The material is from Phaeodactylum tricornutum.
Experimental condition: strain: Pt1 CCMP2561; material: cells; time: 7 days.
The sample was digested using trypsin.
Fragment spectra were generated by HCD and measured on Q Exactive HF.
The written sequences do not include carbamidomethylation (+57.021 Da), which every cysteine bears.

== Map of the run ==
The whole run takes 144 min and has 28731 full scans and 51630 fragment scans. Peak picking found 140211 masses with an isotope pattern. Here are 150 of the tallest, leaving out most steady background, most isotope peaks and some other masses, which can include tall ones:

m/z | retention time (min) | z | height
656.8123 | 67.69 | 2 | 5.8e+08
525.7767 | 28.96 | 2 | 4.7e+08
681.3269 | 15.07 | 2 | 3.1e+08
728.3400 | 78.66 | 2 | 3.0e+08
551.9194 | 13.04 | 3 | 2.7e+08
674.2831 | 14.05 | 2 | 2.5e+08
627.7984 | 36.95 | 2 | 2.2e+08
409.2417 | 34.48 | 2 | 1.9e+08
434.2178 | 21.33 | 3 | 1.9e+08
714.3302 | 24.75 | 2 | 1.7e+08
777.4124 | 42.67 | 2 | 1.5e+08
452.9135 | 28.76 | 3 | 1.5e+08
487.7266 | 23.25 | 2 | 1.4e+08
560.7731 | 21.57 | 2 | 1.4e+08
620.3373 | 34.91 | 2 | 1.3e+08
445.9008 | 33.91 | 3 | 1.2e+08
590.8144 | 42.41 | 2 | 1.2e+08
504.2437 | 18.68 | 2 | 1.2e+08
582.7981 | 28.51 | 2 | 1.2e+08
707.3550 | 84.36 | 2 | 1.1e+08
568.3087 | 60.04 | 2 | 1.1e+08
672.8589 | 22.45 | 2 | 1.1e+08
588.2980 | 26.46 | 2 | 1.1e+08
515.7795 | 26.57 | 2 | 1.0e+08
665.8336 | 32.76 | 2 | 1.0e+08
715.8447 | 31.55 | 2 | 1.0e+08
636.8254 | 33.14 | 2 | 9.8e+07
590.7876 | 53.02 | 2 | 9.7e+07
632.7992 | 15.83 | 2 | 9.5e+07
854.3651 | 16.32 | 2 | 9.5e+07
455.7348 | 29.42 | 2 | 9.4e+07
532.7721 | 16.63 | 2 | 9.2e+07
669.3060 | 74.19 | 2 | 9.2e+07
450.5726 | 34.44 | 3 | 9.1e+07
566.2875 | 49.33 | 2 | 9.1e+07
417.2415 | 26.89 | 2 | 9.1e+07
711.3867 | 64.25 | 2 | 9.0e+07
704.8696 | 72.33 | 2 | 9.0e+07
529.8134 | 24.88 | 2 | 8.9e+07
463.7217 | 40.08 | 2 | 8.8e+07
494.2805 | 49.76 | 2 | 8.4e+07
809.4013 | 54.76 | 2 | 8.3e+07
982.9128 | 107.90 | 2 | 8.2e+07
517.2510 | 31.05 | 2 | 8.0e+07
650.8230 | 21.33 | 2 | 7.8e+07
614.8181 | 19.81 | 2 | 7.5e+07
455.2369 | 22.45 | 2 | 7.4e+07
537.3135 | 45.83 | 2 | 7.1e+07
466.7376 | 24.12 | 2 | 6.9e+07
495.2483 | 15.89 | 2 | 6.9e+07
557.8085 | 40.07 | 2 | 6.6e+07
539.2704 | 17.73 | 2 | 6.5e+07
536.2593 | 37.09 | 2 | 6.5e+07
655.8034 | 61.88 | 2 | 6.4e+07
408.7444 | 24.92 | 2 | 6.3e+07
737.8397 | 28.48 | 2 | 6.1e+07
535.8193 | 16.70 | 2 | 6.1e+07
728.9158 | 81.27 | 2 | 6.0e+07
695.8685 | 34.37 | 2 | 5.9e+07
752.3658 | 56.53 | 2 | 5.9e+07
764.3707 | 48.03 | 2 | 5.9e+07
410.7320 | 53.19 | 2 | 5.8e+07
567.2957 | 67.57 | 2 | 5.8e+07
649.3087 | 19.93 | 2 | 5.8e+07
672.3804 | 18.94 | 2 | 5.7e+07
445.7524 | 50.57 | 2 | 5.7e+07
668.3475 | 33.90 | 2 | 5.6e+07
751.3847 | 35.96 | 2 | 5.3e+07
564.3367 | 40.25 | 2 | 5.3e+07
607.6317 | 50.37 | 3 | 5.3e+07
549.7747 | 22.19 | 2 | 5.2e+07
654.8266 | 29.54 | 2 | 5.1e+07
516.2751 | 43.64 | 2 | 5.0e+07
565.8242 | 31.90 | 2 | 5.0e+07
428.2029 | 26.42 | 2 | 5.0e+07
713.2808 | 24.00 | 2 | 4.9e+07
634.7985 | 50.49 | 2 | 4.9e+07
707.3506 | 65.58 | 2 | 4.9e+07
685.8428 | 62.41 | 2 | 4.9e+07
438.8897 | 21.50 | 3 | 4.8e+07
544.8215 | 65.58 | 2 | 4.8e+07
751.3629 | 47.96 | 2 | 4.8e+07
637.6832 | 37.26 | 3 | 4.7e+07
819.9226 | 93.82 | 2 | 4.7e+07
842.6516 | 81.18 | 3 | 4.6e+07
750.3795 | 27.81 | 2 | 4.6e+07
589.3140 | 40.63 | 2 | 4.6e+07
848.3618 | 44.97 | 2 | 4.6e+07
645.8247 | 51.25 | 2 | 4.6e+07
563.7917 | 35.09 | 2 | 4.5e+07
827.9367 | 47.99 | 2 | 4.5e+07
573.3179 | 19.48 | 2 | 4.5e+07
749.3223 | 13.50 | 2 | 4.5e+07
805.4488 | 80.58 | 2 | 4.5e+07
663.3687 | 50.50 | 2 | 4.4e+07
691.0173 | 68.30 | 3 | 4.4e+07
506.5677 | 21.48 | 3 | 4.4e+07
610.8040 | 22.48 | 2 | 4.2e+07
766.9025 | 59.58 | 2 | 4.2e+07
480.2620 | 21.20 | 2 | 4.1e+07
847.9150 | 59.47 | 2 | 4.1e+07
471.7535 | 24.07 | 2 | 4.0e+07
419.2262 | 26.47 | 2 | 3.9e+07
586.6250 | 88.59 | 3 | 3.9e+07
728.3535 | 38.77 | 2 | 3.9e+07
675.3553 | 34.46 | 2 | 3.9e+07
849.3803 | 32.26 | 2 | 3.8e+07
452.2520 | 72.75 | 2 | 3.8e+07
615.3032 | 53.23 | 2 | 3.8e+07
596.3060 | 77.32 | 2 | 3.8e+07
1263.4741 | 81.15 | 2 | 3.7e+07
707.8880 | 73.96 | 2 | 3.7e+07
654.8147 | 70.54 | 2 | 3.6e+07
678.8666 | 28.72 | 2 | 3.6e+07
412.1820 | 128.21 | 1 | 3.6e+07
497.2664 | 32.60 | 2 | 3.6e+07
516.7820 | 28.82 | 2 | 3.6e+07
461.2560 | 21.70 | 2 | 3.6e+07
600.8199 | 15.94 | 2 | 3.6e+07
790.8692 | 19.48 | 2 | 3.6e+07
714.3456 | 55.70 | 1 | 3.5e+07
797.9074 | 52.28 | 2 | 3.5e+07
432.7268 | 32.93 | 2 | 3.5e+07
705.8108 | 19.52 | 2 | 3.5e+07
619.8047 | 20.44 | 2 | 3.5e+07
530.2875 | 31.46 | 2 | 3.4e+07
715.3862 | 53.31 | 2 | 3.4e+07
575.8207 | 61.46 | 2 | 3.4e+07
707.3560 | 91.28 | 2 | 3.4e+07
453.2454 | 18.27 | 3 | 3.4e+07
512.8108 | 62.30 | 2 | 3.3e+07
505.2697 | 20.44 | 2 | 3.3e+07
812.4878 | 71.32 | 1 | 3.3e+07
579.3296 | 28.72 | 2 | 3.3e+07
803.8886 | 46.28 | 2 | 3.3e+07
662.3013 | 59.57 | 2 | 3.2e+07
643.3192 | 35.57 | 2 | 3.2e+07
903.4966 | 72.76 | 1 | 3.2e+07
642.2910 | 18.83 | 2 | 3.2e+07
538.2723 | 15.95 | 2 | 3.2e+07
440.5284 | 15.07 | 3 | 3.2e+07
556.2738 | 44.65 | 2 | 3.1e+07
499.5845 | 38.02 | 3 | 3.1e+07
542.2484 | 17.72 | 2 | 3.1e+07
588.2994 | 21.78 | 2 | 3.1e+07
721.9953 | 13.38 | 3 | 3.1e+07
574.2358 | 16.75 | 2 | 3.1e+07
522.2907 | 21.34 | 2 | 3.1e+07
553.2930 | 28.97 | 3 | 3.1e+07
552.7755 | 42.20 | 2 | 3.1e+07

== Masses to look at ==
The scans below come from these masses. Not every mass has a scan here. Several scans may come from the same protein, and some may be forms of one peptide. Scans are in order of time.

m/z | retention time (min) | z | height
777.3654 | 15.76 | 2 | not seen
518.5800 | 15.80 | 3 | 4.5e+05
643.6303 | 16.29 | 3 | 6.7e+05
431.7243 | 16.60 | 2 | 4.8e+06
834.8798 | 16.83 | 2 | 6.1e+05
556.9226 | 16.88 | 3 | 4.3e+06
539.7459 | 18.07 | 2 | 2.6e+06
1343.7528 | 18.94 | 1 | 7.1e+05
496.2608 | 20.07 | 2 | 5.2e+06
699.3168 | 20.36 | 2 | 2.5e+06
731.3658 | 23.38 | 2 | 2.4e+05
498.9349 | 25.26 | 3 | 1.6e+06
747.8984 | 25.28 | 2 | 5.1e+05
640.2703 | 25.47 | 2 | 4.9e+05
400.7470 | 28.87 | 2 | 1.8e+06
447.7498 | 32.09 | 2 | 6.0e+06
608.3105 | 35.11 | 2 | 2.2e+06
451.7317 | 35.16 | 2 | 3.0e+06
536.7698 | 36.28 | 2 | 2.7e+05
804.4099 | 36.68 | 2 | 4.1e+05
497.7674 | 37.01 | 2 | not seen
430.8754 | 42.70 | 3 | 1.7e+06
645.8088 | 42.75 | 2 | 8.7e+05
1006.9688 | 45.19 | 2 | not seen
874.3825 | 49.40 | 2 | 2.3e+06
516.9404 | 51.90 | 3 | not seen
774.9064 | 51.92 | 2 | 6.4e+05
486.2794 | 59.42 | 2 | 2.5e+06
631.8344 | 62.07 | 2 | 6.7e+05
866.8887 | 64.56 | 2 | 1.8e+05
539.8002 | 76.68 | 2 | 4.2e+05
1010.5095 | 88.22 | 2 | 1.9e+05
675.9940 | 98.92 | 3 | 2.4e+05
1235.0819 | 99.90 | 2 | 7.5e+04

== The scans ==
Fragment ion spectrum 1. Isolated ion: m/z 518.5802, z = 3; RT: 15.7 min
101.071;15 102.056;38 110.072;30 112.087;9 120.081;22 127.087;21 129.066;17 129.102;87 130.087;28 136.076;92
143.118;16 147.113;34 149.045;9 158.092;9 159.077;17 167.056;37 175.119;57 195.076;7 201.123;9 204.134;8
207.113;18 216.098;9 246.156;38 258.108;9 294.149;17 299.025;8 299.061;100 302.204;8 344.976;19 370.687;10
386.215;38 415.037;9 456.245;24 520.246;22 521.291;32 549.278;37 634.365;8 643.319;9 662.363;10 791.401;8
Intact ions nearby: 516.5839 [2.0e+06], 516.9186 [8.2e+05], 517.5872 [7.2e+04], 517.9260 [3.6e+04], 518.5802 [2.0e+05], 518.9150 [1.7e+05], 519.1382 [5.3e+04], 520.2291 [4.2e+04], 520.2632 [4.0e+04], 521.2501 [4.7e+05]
Marked peaks:
* 136.076 = imm(Y)
* 129.102 = y1-18
* 102.056 = imm(E)
* 386.215 = b3
* 549.278 = b4
* 147.113 = y1
* 130.087 = y1-17
* 456.245 = y4-64
* 520.246 = y4
* 294.149 = y2
* 101.071 = imm(Q)
* 662.363 = b5
* 112.087 = imm(R-17)
* 634.365 = a5
* 791.401 = b6
Top hit: RTQYLEENPEM(+15.99)K
Confidence in the match: confident

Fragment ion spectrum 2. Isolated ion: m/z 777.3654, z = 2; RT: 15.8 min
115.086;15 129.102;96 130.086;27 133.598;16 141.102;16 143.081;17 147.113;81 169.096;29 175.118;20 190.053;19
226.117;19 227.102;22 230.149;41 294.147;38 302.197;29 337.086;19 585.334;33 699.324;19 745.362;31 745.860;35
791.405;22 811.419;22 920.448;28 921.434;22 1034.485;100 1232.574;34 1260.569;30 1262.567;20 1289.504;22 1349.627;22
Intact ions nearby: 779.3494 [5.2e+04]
Same neutral mass as scan 1, at another charge and at about the same time. The peaks in common include that scan's b6, y1 and y2.
Marked peaks:
* 1034.485 = b8
* 129.102 = y1-18
* 147.113 = y1
* 230.149 = y2-64
* 294.147 = y2
* 1232.574 = y10-64
* 1260.569 = b10
* 920.448 = b7
* 130.086 = y1-17
* 791.405 = b6
* 699.324 = y11^2
Top hit: RTQYLEENPEM(+15.99)K
Confidence in the match: confident

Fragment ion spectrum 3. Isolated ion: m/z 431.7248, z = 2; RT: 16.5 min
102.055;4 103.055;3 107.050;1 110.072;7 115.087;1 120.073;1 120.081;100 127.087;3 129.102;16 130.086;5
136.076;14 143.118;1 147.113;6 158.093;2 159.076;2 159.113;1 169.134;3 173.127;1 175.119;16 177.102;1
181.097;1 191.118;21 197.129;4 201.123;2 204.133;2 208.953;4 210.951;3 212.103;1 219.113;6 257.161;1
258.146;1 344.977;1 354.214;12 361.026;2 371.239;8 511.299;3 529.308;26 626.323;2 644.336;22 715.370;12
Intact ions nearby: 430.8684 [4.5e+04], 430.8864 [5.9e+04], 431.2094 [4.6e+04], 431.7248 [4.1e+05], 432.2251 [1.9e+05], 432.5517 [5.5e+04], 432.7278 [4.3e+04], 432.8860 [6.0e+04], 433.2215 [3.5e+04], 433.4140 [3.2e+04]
Marked peaks:
* 120.081 = imm(F)
* 529.308 = y5
* 644.336 = y6
* 191.118 = a2
* 175.119 = y1
* 715.370 = y7
* 354.214 = y3-17
* 371.239 = y3
* 219.113 = b2
* 197.129 = internal-PV
* 169.134 = internal-PV-28
* 511.299 = y5-18
* 158.093 = y1-17
* 626.323 = y6-18
* 159.076 = internal-GT
* 257.161 = y2-17
Top hit: FADGTPVR
Confidence in the match: confident

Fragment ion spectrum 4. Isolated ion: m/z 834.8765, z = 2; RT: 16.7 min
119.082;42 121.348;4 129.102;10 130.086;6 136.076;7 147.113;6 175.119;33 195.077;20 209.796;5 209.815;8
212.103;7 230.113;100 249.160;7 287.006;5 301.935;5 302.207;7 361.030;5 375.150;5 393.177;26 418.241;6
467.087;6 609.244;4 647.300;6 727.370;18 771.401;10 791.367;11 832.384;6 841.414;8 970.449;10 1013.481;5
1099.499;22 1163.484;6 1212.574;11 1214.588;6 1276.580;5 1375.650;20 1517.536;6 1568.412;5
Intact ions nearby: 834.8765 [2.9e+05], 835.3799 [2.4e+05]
Marked peaks:
* 230.113 = b2
* 175.119 = y1
* 393.177 = b3
* 1099.499 = y9-64
* 1375.650 = y11-64
* 727.370 = y6-64
* 791.367 = y6
* 841.414 = y7-64
* 136.076 = imm(Y)
* 212.103 = b2-18
* 418.241 = y3
* 1276.580 = y10
Top hit: TQYLEENPEM(+15.99)KDR
Confidence in the match: confident

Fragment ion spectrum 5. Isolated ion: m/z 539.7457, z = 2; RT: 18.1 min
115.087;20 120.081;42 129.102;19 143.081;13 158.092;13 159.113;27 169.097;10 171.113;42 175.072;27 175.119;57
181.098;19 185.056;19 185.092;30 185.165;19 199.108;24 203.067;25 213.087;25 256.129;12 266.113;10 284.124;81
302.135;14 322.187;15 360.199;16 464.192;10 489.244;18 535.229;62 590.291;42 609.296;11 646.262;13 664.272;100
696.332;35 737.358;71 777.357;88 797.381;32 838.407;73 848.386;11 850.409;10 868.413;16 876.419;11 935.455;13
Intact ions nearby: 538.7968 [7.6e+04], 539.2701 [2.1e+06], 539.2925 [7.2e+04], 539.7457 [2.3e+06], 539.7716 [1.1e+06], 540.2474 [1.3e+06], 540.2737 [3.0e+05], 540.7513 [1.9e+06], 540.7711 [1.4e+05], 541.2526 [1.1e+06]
Marked peaks:
* 664.272 = y5
* 777.357 = y6
* 284.124 = b3-18
* 535.229 = y4
* 175.119 = y1
* 175.072 = a2
* 203.067 = b2
* 185.056 = b2-18
* 302.135 = b3
* 646.262 = y5-18
* 158.092 = y1-17
* 876.419 = y7
* 464.192 = y3
Top hit: DSVIEACER
Confidence in the match: confident

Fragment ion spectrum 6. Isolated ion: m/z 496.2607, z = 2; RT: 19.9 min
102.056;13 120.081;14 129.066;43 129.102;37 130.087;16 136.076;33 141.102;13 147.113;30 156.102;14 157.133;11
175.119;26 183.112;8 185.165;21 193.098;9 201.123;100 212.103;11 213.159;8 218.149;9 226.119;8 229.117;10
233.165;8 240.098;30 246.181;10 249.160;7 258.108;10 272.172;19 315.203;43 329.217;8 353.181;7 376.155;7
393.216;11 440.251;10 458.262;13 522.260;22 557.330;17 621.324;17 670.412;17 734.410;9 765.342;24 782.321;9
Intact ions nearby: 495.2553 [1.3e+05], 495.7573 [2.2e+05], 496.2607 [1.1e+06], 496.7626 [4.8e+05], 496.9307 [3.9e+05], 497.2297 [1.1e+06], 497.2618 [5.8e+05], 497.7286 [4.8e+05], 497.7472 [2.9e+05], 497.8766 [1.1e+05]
Marked peaks:
* 129.102 = y1-18
* 240.098 = b2-18
* 147.113 = y1
* 522.260 = y4
* 621.324 = y5
* 557.330 = y5-64
* 670.412 = y6-64
* 130.087 = y1-17
* 458.262 = y4-64
* 102.056 = a1
* 393.216 = y3
* 246.181 = y2
* 258.108 = b2
* 734.410 = y6
* 329.217 = y3-64
* 376.155 = internal-VEM(+15.99)
* 353.181 = b3-18
Top hit: EQLVEM(+15.99)VK
Confidence in the match: confident

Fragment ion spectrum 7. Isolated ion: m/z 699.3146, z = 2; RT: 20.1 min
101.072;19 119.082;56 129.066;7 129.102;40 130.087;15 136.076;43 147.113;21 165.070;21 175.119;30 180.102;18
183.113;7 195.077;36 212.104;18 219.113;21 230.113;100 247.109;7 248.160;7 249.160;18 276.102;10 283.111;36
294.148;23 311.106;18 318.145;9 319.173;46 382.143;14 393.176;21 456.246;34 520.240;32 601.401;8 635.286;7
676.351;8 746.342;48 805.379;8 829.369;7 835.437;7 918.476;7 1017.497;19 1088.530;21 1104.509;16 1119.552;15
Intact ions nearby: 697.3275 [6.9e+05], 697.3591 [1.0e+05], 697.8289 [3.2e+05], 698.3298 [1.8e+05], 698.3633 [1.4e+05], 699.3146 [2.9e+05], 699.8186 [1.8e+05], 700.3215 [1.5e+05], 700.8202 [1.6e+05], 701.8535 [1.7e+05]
Compared with scan 1, the neutral mass is about 156.10 Da lighter. Shared peaks include that scan's y1, y2 and y4. Shifted by that mass: scan 1's b3 to 230.113 (b2 here), b4 to 393.176 (b3 here).
Marked peaks:
* 230.113 = b2
* 746.342 = b6-18
* 136.076 = imm(Y)
* 129.102 = y1-18
* 456.246 = y4-64
* 520.240 = y4
* 294.148 = y2
* 147.113 = y1
* 393.176 = b3
* 101.072 = imm(Q)
* 212.104 = b2-18
* 130.087 = y1-17
Top hit: TQYLEENPEM(+15.99)K
Confidence in the match: confident

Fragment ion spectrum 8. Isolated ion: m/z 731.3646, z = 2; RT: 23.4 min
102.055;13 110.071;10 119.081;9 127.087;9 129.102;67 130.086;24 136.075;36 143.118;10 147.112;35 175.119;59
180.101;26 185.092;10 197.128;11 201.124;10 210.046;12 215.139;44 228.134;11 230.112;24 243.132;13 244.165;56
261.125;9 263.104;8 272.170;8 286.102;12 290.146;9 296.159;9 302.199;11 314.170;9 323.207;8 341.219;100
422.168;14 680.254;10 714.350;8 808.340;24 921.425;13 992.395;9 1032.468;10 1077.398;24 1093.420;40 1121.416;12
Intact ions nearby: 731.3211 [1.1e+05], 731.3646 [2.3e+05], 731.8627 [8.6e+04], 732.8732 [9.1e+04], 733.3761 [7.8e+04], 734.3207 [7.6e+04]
Marked peaks:
* 341.219 = internal-VQI
* 129.102 = y1-18
* 215.139 = a2
* 147.112 = y1
* 130.086 = y1-17
* 808.340 = y6
* 422.168 = y3
* 921.425 = y7
* 243.132 = b2
* 102.055 = a1
* 680.254 = y5
* 1032.468 = y8-17
* 314.170 = b3
* 296.159 = b3-18
Top hit: ELAVQIKEECDK
Confidence in the match: confident

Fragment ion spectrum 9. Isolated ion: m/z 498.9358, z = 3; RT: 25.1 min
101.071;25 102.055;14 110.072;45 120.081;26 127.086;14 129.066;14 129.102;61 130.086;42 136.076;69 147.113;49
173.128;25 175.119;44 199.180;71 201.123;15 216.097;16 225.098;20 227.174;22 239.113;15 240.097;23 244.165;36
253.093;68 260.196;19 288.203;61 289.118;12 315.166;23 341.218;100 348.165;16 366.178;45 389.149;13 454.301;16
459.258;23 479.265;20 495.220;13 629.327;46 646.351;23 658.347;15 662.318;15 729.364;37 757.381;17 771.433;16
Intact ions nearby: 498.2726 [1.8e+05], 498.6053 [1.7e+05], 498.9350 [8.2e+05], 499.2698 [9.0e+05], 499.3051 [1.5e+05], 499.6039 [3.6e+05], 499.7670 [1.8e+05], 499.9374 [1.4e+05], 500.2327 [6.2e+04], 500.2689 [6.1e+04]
Marked peaks:
* 199.180 = a2
* 129.102 = y1-18
* 147.113 = y1
* 629.327 = y6-17
* 366.178 = internal-IDH
* 110.072 = imm(H)
* 130.086 = y1-17
* 101.071 = imm(Q)
* 315.166 = y6-17^2
* 646.351 = y6
* 227.174 = b2
* 479.265 = b4
* 260.196 = y2
* 757.381 = y7-17
* 102.055 = imm(E)
* 495.220 = internal-DHLE
Top hit: LIDHLEQGNTNLK
Confidence in the match: probable

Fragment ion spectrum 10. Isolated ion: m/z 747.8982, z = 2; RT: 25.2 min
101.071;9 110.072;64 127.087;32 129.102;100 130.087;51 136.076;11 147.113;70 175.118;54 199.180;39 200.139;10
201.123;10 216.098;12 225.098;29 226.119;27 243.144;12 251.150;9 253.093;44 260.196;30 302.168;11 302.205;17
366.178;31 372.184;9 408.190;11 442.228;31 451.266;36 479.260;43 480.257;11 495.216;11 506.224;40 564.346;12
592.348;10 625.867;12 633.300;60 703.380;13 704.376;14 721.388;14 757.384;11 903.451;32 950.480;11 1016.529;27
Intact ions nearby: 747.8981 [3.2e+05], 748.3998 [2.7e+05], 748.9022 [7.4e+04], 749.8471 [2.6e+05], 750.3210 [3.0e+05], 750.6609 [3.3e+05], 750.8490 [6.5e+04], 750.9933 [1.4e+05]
Same neutral mass as scan 9, in a different charge state and at about the same time. The peaks in common include that scan's b4, y1 and y2.
Marked peaks:
* 129.102 = y1-18
* 147.113 = y1
* 110.072 = imm(H)
* 130.087 = y1-17
* 479.260 = b4
* 199.180 = a2
* 451.266 = a4
* 903.451 = y8
* 366.178 = internal-IDH
* 260.196 = y2
* 1016.529 = y9
* 721.388 = b6
* 703.380 = b6-18
* 564.346 = a5
* 757.384 = y7-17
* 495.216 = internal-DHLE
* 592.348 = b5
* 101.071 = imm(Q)
Top hit: LIDHLEQGNTNLK
Confidence in the match: probable

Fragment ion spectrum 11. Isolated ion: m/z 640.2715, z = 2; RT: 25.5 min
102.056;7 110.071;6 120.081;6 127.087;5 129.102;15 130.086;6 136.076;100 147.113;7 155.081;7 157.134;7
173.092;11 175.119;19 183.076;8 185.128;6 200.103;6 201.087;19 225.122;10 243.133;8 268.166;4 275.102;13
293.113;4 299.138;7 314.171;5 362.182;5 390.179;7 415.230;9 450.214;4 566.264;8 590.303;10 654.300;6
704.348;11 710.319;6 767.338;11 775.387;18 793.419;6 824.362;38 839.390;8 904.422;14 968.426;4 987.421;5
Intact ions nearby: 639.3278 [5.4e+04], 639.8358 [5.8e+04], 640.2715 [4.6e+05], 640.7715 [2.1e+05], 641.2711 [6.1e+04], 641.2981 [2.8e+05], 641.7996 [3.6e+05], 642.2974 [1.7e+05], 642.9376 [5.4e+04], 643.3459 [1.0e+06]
Marked peaks:
* 136.076 = imm(Y)
* 824.362 = y10
* 175.119 = y1
* 275.102 = b2-18
* 767.338 = y9
* 566.264 = y6
* 102.056 = a1
* 710.319 = y8
* 987.421 = y11
* 293.113 = b2
Top hit: (+42.01)-SYYGGGSGGGGYR
Confidence in the match: confident

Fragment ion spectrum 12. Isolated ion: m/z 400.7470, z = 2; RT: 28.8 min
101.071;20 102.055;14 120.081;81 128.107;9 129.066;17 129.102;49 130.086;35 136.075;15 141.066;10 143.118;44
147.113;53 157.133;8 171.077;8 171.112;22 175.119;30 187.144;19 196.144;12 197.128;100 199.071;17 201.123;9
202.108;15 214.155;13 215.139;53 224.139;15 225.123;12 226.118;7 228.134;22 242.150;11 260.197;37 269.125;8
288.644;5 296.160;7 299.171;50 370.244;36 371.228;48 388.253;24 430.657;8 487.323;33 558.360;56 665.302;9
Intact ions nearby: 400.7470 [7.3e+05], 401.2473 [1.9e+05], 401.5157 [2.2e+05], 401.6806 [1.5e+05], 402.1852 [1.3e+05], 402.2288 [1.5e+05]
Marked peaks:
* 558.360 = y5
* 215.139 = a2
* 147.113 = y1
* 299.171 = internal-AVQ
* 129.102 = y1-18
* 371.228 = y3-17
* 260.197 = y2
* 370.244 = y3-18
* 130.086 = y1-17
* 487.323 = y4
* 388.253 = y3
* 101.071 = imm(Q)
* 102.055 = a1
* 225.123 = b2-18
* 296.160 = b3-18
Top hit: ELAVQIK
Confidence in the match: probable

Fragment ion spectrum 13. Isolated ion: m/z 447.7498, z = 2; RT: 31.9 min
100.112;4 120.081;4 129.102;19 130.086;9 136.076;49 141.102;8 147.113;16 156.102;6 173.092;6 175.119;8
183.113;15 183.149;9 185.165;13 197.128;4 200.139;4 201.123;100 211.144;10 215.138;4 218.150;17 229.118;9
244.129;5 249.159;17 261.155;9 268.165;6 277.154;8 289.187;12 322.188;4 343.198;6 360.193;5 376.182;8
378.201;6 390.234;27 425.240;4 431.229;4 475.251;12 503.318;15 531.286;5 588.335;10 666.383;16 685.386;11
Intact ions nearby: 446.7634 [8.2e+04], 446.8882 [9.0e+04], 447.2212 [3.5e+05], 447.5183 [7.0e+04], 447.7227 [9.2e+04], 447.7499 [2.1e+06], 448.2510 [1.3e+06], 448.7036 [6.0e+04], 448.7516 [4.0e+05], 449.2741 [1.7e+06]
Marked peaks:
* 201.123 = a2
* 136.076 = imm(Y)
* 390.234 = y4
* 129.102 = y1-18
* 218.150 = y2
* 249.159 = internal-LY-28
* 666.383 = y6
* 147.113 = y1
* 503.318 = y5
* 289.187 = y3
* 229.118 = b2
* 130.086 = y1-17
* 277.154 = internal-LY
* 378.201 = internal-YIT
* 173.092 = internal-TA
* 360.193 = internal-YIT-18
* 244.129 = internal-TAA
* 200.139 = y2-18
* 197.128 = internal-IT-18
* 215.138 = internal-IT
Top hit: DLYITAAK
Confidence in the match: confident

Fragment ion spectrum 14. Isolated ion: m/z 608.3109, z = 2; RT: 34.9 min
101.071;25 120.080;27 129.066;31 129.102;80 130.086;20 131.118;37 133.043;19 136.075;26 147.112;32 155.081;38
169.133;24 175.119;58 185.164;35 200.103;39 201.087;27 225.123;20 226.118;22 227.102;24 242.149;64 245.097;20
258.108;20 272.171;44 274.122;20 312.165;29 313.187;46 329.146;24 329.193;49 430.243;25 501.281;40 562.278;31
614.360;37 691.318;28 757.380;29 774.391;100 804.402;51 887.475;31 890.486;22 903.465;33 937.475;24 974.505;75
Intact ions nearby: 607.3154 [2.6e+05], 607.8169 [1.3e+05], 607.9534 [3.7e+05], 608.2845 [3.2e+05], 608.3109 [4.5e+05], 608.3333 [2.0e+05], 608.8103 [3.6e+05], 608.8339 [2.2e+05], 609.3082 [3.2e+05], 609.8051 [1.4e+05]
Marked peaks:
* 774.391 = y7
* 175.119 = y1
* 329.193 = y3
* 501.281 = y5
* 200.103 = b3
* 614.360 = y6
* 129.066 = b2
* 887.475 = y8
* 312.165 = y3-17
* 101.071 = a2
* 430.243 = y4
* 329.146 = b4
* 258.108 = internal-GAE
* 133.043 = imm(C(cam))
Top hit: AGAEICIATPGR
Confidence in the match: confident

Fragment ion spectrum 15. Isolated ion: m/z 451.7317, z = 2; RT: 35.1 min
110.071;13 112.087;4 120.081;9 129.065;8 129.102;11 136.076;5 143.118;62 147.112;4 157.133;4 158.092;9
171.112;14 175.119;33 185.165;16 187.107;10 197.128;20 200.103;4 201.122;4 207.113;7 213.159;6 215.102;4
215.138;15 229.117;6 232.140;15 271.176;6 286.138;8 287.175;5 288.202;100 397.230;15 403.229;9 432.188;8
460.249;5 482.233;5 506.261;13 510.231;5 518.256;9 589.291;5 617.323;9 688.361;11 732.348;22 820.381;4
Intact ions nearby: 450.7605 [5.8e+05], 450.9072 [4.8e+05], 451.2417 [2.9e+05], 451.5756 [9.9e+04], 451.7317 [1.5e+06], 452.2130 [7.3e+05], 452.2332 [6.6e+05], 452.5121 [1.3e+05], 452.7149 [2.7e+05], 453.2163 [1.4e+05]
Marked peaks:
* 288.202 = y2
* 143.118 = a2
* 175.119 = y1
* 732.348 = y6
* 171.112 = b2
* 187.107 = internal-DV-28
* 518.256 = y4
* 403.229 = y3
* 158.092 = y1-17
* 617.323 = y5
* 286.138 = b3
* 229.117 = internal-LD
* 271.176 = y2-17
* 215.102 = internal-DV
* 201.122 = internal-LD-28
* 112.087 = imm(R-17)
Top hit: GLDVDDIR
Confidence in the match: confident

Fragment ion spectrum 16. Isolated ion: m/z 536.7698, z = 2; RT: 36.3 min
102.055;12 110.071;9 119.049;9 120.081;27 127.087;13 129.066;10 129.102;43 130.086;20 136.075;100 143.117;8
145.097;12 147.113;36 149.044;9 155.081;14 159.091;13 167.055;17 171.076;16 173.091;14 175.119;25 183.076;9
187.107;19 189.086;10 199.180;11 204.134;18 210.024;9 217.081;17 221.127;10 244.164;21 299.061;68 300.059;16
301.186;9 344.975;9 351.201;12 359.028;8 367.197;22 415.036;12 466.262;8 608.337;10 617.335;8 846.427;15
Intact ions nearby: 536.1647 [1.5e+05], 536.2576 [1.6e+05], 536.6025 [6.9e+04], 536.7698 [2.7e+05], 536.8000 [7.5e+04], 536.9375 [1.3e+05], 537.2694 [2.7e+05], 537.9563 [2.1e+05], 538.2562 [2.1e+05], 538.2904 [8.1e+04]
Marked peaks:
* 136.075 = imm(Y)
* 129.102 = y1-18
* 147.113 = y1
* 120.081 = imm(F)
* 367.197 = y3
* 130.086 = y1-17
* 187.107 = y2-17
* 204.134 = y2
* 217.081 = b2
* 189.086 = a2
* 608.337 = y6
* 466.262 = y4
Top hit: TDTFAAVYGK
Confidence in the match: confident

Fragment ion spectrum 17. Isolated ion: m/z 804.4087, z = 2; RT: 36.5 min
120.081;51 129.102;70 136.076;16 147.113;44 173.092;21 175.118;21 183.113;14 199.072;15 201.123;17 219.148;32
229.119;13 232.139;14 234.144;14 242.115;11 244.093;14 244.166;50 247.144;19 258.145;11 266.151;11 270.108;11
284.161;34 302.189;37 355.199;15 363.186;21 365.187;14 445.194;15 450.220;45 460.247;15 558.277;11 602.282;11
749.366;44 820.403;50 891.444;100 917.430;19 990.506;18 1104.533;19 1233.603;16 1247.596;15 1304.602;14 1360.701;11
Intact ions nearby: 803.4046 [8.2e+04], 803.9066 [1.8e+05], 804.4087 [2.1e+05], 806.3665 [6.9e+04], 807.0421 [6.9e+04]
Marked peaks:
* 120.081 = imm(F)
* 450.220 = y8-18^2
* 219.148 = a2
* 175.118 = y1
* 917.430 = y8
* 247.144 = b2
* 1247.596 = y11
* 460.247 = y4
* 232.139 = y2
* 558.277 = y10-17^2
Top hit: VFLDSKDQVDVEGR with an M+1 precursor
Confidence in the match: probable

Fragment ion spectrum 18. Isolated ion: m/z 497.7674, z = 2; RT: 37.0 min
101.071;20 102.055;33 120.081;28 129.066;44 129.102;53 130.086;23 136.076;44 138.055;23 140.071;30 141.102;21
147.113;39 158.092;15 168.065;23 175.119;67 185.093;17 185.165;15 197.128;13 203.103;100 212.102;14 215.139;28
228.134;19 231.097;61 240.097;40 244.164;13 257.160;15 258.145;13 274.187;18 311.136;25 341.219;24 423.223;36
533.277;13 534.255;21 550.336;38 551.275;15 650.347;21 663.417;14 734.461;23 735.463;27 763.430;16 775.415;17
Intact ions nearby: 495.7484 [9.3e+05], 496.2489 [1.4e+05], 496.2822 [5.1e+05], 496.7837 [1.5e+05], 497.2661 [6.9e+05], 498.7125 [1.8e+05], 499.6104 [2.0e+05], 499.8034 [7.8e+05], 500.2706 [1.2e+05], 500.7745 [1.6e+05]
Marked peaks:
* 203.103 = a2
* 231.097 = b2
* 129.102 = y1-18
* 147.113 = y1
* 423.223 = y3
* 102.055 = imm(E)
* 120.081 = imm(F)
* 341.219 = internal-LVQ
* 130.086 = y1-17
* 534.255 = y4-17
* 650.347 = y5
* 101.071 = imm(Q)
* 763.430 = y6
* 551.275 = y4
* 533.277 = y4-18
* 258.145 = y2-18
Top hit: TELVQFEK with an M+1 precursor
Confidence in the match: confident

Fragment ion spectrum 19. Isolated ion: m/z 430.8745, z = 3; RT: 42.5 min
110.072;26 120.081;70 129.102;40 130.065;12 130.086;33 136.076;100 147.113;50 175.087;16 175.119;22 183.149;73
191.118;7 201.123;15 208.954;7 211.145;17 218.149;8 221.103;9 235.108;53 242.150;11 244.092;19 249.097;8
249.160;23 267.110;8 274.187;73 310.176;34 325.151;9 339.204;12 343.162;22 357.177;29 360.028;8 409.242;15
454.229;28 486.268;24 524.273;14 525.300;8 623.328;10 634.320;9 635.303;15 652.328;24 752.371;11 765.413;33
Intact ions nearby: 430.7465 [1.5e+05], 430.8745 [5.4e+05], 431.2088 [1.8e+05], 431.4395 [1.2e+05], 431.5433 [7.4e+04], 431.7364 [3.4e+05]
Marked peaks:
* 136.076 = imm(Y)
* 274.187 = y2
* 120.081 = imm(F)
* 235.108 = a2
* 110.072 = imm(H)
* 486.268 = y4
* 175.119 = y1
* 752.371 = y6
* 623.328 = y5
Top hit: DFYIEHPDVR
Confidence in the match: confident

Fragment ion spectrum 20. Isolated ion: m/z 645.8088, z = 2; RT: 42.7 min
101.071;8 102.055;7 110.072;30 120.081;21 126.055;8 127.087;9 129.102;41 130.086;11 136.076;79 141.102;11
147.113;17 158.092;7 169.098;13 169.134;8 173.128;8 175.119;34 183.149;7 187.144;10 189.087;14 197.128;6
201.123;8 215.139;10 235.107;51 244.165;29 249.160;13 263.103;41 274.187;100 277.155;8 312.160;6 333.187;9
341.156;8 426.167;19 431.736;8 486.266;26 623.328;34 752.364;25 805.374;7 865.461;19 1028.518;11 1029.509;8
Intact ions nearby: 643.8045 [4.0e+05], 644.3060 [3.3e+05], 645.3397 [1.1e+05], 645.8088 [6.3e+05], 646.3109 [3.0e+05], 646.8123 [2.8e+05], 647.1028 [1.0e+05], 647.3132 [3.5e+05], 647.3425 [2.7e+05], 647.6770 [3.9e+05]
Same neutral mass as scan 19, at another charge and at about the same time. Recurring here: scan 19's y1, y2, y4, y5 and y6.
Marked peaks:
* 274.187 = y2
* 136.076 = imm(Y)
* 235.107 = a2
* 263.103 = b2
* 623.328 = y5
* 175.119 = y1
* 110.072 = imm(H)
* 486.266 = y4
* 752.364 = y6
* 120.081 = imm(F)
* 865.461 = y7
* 426.167 = b3
* 249.160 = internal-YI-28
* 1028.518 = y8
* 277.155 = internal-YI
* 158.092 = y1-17
* 102.055 = imm(E)
Top hit: DFYIEHPDVR
Confidence in the match: confident

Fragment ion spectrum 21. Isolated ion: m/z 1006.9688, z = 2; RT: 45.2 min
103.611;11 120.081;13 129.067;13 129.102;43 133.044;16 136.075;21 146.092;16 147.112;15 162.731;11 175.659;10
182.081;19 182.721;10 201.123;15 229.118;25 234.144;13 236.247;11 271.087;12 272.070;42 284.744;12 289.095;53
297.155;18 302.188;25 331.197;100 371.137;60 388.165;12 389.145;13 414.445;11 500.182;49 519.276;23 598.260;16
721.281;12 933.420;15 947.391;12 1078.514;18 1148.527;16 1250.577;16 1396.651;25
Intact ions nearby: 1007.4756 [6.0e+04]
Marked peaks:
* 331.197 = y3
* 371.137 = b3-17
* 289.095 = b2
* 500.182 = b4-17
* 129.102 = y1-18
* 272.070 = b2-17
* 229.118 = internal-VE
* 1396.651 = y13
* 519.276 = y5
* 133.044 = imm(C(cam))
* 598.260 = b5-18
* 1148.527 = y11
* 201.123 = internal-VE-28
* 147.112 = y1
* 933.420 = y17-18^2
* 389.145 = internal-CVE
* 234.144 = y2
* 120.081 = imm(F)
* 388.165 = b3
* 271.087 = b2-18
Top hit: QCVEVFTATQDDVSTPSK with an M+1 precursor
Confidence in the match: probable

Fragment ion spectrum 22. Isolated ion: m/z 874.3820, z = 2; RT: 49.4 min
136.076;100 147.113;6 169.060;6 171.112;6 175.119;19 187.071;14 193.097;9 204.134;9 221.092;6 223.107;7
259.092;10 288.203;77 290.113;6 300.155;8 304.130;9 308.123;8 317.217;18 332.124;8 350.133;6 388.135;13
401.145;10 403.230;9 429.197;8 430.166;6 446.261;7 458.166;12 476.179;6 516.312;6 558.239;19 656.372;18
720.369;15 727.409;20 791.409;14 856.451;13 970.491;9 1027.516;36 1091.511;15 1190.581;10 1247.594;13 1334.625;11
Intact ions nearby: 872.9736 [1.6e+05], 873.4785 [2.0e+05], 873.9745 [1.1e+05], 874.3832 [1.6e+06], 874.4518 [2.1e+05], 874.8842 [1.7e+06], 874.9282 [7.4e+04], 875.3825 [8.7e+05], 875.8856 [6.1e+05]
Marked peaks:
* 136.076 = imm(Y)
* 288.203 = y2
* 1027.516 = y10-64
* 727.409 = y7-64
* 175.119 = y1
* 656.372 = y6-64
* 1091.511 = y10
* 720.369 = y6
* 187.071 = b2
* 791.409 = y7
* 1247.594 = y12-64
* 856.451 = y8-64
* 1334.625 = y13-64
* 1190.581 = y11-64
* 403.230 = y3
* 193.097 = internal-GY-28
* 970.491 = y9-64
* 308.123 = internal-GYS
* 332.124 = b3-18
* 290.113 = internal-GYS-18
* 516.312 = y4
* 169.060 = b2-18
* 221.092 = internal-GY
* 350.133 = b3
* 476.179 = b5-18
Top hit: EGYSGYGNEAGM(+15.99)LDLR
Confidence in the match: confident

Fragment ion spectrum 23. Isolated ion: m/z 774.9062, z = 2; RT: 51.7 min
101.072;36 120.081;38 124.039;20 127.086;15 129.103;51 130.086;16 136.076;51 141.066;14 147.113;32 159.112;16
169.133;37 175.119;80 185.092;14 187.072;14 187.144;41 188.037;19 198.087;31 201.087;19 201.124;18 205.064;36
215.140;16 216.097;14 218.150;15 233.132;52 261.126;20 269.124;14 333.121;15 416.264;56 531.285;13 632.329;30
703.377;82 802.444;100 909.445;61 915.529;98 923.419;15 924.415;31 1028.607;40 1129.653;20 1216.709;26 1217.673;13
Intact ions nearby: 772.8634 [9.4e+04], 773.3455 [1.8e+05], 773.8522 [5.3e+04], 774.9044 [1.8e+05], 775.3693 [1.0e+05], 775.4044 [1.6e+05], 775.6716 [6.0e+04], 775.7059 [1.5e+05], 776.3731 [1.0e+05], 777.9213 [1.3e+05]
Marked peaks:
* 802.444 = y8
* 915.529 = y9
* 703.377 = y7
* 175.119 = y1
* 416.264 = y4
* 187.144 = internal-TL-28
* 1028.607 = y10
* 205.064 = b2
* 101.072 = imm(Q)
* 198.087 = internal-QS-18
* 632.329 = y6
* 1216.709 = y12
* 1129.653 = y11
* 215.140 = internal-TL
* 333.121 = b3
* 216.097 = internal-QS
* 269.124 = b3-64
* 141.066 = b2-64
* 531.285 = y5
Top hit: GM(+15.99)QSTLLVATDVAAR
Confidence in the match: confident

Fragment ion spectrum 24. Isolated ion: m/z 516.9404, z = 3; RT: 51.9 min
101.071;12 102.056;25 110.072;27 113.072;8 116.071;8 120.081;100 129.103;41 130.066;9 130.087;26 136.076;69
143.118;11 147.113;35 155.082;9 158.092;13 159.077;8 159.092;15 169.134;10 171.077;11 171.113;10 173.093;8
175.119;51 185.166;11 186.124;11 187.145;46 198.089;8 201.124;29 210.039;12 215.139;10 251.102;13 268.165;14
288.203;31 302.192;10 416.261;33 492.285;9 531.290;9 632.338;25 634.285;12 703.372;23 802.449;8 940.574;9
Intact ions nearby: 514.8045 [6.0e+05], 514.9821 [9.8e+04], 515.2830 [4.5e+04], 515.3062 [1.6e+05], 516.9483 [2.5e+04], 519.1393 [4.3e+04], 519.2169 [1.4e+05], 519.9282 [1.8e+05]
The same neutral mass as scan 23, at another charge and at about the same time. Recurring here: scan 23's y1, y4, y5, y6, y7 and y8.
Marked peaks:
* 175.119 = y1
* 416.261 = y4
* 632.338 = y6
* 703.372 = y7
* 158.092 = y1-17
* 634.285 = b6
* 101.071 = imm(Q)
* 531.290 = y5
* 802.449 = y8
Top hit: GM(+15.99)QSTLLVATDVAAR
Confidence in the match: confident

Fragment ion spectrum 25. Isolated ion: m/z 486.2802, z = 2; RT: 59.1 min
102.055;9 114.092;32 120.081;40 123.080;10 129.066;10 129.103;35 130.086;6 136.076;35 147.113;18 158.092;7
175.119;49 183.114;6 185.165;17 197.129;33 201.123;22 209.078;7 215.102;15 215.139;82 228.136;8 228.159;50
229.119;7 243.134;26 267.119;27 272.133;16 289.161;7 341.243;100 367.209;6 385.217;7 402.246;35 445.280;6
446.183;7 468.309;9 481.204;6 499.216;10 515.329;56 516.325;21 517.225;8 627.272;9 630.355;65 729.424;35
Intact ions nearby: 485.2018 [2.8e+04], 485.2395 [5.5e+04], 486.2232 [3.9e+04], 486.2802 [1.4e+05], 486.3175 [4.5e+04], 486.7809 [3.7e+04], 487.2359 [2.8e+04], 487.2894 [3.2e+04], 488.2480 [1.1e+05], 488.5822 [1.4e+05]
Marked peaks:
* 215.139 = a2
* 630.355 = y5
* 515.329 = y4
* 175.119 = y1
* 402.246 = y3
* 729.424 = y6
* 243.134 = b2
* 201.123 = internal-DI-28
* 272.133 = y2-17
* 215.102 = internal-VD
* 102.055 = a1
* 228.136 = internal-LN
* 385.217 = y3-17
* 158.092 = y1-17
* 229.119 = internal-DI
* 289.161 = y2
Top hit: ELVDILNR
Confidence in the match: confident

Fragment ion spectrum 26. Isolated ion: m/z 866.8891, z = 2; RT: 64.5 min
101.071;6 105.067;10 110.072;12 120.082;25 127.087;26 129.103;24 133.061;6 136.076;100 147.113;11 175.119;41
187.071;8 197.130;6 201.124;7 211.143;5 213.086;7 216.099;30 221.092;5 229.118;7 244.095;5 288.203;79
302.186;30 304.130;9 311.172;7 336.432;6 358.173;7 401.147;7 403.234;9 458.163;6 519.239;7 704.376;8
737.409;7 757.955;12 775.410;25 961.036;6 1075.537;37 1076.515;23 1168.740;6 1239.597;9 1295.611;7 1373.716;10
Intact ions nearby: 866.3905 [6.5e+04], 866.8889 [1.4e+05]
Marked peaks:
* 136.076 = imm(Y)
* 288.203 = y2
* 175.119 = y1
* 1075.537 = y10
* 216.099 = internal-NE-28
* 775.410 = y7
* 403.234 = y3
* 704.376 = y6
* 187.071 = b2
* 201.124 = internal-LD-28
* 1295.611 = y12
* 229.118 = internal-LD
* 244.095 = internal-NE
* 221.092 = internal-GY
Top hit: EGYSGYGNEAGMLDLR with an M+1 precursor
Confidence in the match: confident

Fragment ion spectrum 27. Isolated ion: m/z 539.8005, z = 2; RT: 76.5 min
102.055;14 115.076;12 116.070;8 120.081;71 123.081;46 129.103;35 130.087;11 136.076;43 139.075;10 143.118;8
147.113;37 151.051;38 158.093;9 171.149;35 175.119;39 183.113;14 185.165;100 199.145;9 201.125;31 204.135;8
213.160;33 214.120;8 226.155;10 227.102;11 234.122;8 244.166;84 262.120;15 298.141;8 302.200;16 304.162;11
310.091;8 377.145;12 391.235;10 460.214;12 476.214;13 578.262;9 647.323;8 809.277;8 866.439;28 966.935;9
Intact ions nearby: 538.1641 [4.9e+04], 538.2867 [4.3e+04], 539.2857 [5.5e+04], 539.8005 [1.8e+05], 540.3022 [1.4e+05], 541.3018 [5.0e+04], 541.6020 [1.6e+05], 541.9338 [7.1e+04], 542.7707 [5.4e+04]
Marked peaks:
* 185.165 = a2
* 244.166 = y2
* 120.081 = imm(F)
* 147.113 = y1
* 129.103 = y1-18
* 171.149 = internal-VV-28
* 213.160 = b2
* 866.439 = y7
* 262.120 = internal-NF
* 476.214 = internal-VNFD
* 377.145 = internal-NFD
* 130.087 = y1-17
* 226.155 = y2-18
* 391.235 = y3
* 199.145 = internal-VV
* 214.120 = internal-VN
Top hit: IVVNFDFPK
Confidence in the match: probable

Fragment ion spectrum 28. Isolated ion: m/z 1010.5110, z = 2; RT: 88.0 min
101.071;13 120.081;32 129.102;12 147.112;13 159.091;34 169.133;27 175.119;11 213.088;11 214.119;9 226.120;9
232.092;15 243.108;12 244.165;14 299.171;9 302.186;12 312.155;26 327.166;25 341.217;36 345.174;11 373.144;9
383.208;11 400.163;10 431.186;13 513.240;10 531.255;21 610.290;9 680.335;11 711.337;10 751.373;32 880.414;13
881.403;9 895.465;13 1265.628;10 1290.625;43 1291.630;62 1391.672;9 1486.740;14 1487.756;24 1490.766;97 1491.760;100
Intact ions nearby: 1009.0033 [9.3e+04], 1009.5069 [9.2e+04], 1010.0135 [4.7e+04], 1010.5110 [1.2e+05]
Marked peaks:
* 1491.760 = y14 13C
* 1490.766 = y14
* 120.081 = imm(F)
* 101.071 = imm(Q)
* 431.186 = b4
* 895.465 = y9
* 175.119 = y1
* 513.240 = b5-17
* 711.337 = y7
* 1265.628 = y12
* 610.290 = y6
Top hit: TSQNVPQELQALTSFSGGR
Confidence in the match: probable

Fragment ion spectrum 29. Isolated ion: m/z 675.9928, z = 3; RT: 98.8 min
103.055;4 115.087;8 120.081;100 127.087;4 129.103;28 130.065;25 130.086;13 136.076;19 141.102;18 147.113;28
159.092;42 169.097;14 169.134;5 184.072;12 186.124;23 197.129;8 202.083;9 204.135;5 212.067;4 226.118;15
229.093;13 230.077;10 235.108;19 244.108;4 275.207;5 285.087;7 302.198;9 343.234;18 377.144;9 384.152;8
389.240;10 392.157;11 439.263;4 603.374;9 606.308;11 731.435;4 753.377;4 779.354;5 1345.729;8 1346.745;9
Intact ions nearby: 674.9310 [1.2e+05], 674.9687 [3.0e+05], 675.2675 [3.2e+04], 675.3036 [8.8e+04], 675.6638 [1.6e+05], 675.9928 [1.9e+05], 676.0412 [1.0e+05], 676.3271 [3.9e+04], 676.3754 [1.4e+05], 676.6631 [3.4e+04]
Marked peaks:
* 120.081 = imm(F)
* 159.092 = imm(W)
* 129.103 = y1-18
* 147.113 = y1
* 130.086 = y1-17
* 184.072 = internal-GGS-18
* 389.240 = y3
* 202.083 = internal-GGS
* 603.374 = y5
* 731.435 = y6
Top hit: LPESM(+15.99)GGSWDAFQTILEK with an M+1 precursor
Confidence in the match: possible

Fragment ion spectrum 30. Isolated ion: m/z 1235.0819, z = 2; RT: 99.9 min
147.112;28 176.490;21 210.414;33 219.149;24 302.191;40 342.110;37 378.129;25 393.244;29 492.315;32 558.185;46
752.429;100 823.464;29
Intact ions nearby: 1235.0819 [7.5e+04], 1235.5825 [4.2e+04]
Marked peaks:
* 752.429 = y6
* 492.315 = y4
* 393.244 = y3
* 823.464 = y7
* 147.112 = y1
* 378.129 = b3
Top hit: ETM(+15.99)ESIGYDVYGGIDAPYVFVK
Confidence in the match: probable

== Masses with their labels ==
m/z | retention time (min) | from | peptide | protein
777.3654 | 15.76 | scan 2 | RTQYLEENPEM(+15.99)K | Aminotransferase class I/classII large domain-containing protein (B7G959)
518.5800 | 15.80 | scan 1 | RTQYLEENPEM(+15.99)K | Aminotransferase class I/classII large domain-containing protein (B7G959)
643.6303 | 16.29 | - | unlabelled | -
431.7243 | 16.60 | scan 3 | FADGTPVR | Aminotransferase class I/classII large domain-containing protein (B7G959)
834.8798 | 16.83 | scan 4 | TQYLEENPEM(+15.99)KDR | Aminotransferase class I/classII large domain-containing protein (B7G959)
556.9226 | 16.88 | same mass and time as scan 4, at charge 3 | TQYLEENPEM(+15.99)KDR | Aminotransferase class I/classII large domain-containing protein (B7G959)
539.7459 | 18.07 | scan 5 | DSVIEACER | Aminotransferase class I/classII large domain-containing protein (B7G959)
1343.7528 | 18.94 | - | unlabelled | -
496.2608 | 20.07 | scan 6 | EQLVEM(+15.99)VK | Aminotransferase class I/classII large domain-containing protein (B7G959)
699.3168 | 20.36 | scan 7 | TQYLEENPEM(+15.99)K | Aminotransferase class I/classII large domain-containing protein (B7G959)
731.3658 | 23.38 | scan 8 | ELAVQIKEECDK | RNA helicase (B7FQS8)
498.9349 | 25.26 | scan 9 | LIDHLEQGNTNLK | RNA helicase (B7FQS8)
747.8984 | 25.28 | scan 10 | LIDHLEQGNTNLK | RNA helicase (B7FQS8)
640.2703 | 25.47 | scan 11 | (+42.01)-SYYGGGSGGGGYR | RNA helicase (B7FQS8)
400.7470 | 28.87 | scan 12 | ELAVQIK | RNA helicase (B7FQS8)
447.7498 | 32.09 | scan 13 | DLYITAAK | 40S ribosomal protein S7 (A0A8J9T8U1)
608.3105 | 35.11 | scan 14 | AGAEICIATPGR | RNA helicase (B7FQS8)
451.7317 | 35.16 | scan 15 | GLDVDDIR | RNA helicase (B7FQS8)
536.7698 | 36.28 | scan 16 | TDTFAAVYGK | 40S ribosomal protein S7 (A0A8J9T8U1)
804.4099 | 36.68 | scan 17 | VFLDSKDQVDVEGR with an M+1 precursor | 40S ribosomal protein S7 (A0A8J9T8U1)
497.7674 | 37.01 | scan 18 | TELVQFEK with an M+1 precursor | RNA helicase (B7FQS8)
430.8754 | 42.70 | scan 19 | DFYIEHPDVR | RNA helicase (B7FQS8)
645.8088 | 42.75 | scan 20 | DFYIEHPDVR | RNA helicase (B7FQS8)
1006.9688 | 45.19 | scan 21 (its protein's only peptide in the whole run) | QCVEVFTATQDDVSTPSK with an M+1 precursor | Uncharacterized protein (B7FR11) (rests on one peptide)
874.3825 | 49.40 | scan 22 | EGYSGYGNEAGM(+15.99)LDLR | Aminotransferase class I/classII large domain-containing protein (B7G959)
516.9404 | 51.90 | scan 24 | GM(+15.99)QSTLLVATDVAAR | RNA helicase (B7FQS8)
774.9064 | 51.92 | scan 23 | GM(+15.99)QSTLLVATDVAAR | RNA helicase (B7FQS8)
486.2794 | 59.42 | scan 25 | ELVDILNR | RNA helicase (B7FQS8)
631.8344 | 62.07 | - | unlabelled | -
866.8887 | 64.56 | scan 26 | EGYSGYGNEAGMLDLR with an M+1 precursor | Aminotransferase class I/classII large domain-containing protein (B7G959)
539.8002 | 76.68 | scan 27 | IVVNFDFPK | RNA helicase (B7FQS8)
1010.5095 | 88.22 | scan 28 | TSQNVPQELQALTSFSGGR | RNA helicase (B7FQS8)
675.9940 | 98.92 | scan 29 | LPESM(+15.99)GGSWDAFQTILEK with an M+1 precursor (uncertain) | Aminotransferase class I/classII large domain-containing protein (B7G959), if the peptide is right
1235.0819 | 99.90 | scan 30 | ETM(+15.99)ESIGYDVYGGIDAPYVFVK | Aminotransferase class I/classII large domain-containing protein (B7G959)

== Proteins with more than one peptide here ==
- Scans 1, 2, 3, 4, 5, 6, 7, 22, 26 and 30: 8 peptides of Aminotransferase class I/classII large domain-containing protein (PHATRDRAFT_22909, B7G959). These scans cover residues 59-72, 104-119, 232-239, 305-312, 362-383 and 429-437 of its 443 residues. Scan 29 may belong here too.
- Scans 8, 9, 10, 11, 12, 14, 15, 18, 19, 20, 23, 24, 25, 27 and 28: 12 peptides of RNA helicase (PHATRDRAFT_17862, B7FQS8). These scans cover residues 2-14, 85-102, 214-225, 252-276, 424-455 and 491-517 of its 529 residues.
- Scans 13, 16 and 17: 3 peptides of 40S ribosomal protein S7 (PTTT1_LOCUS36944, A0A8J9T8U1). These scans cover residues 30-37 and 143-166 of its 177 residues.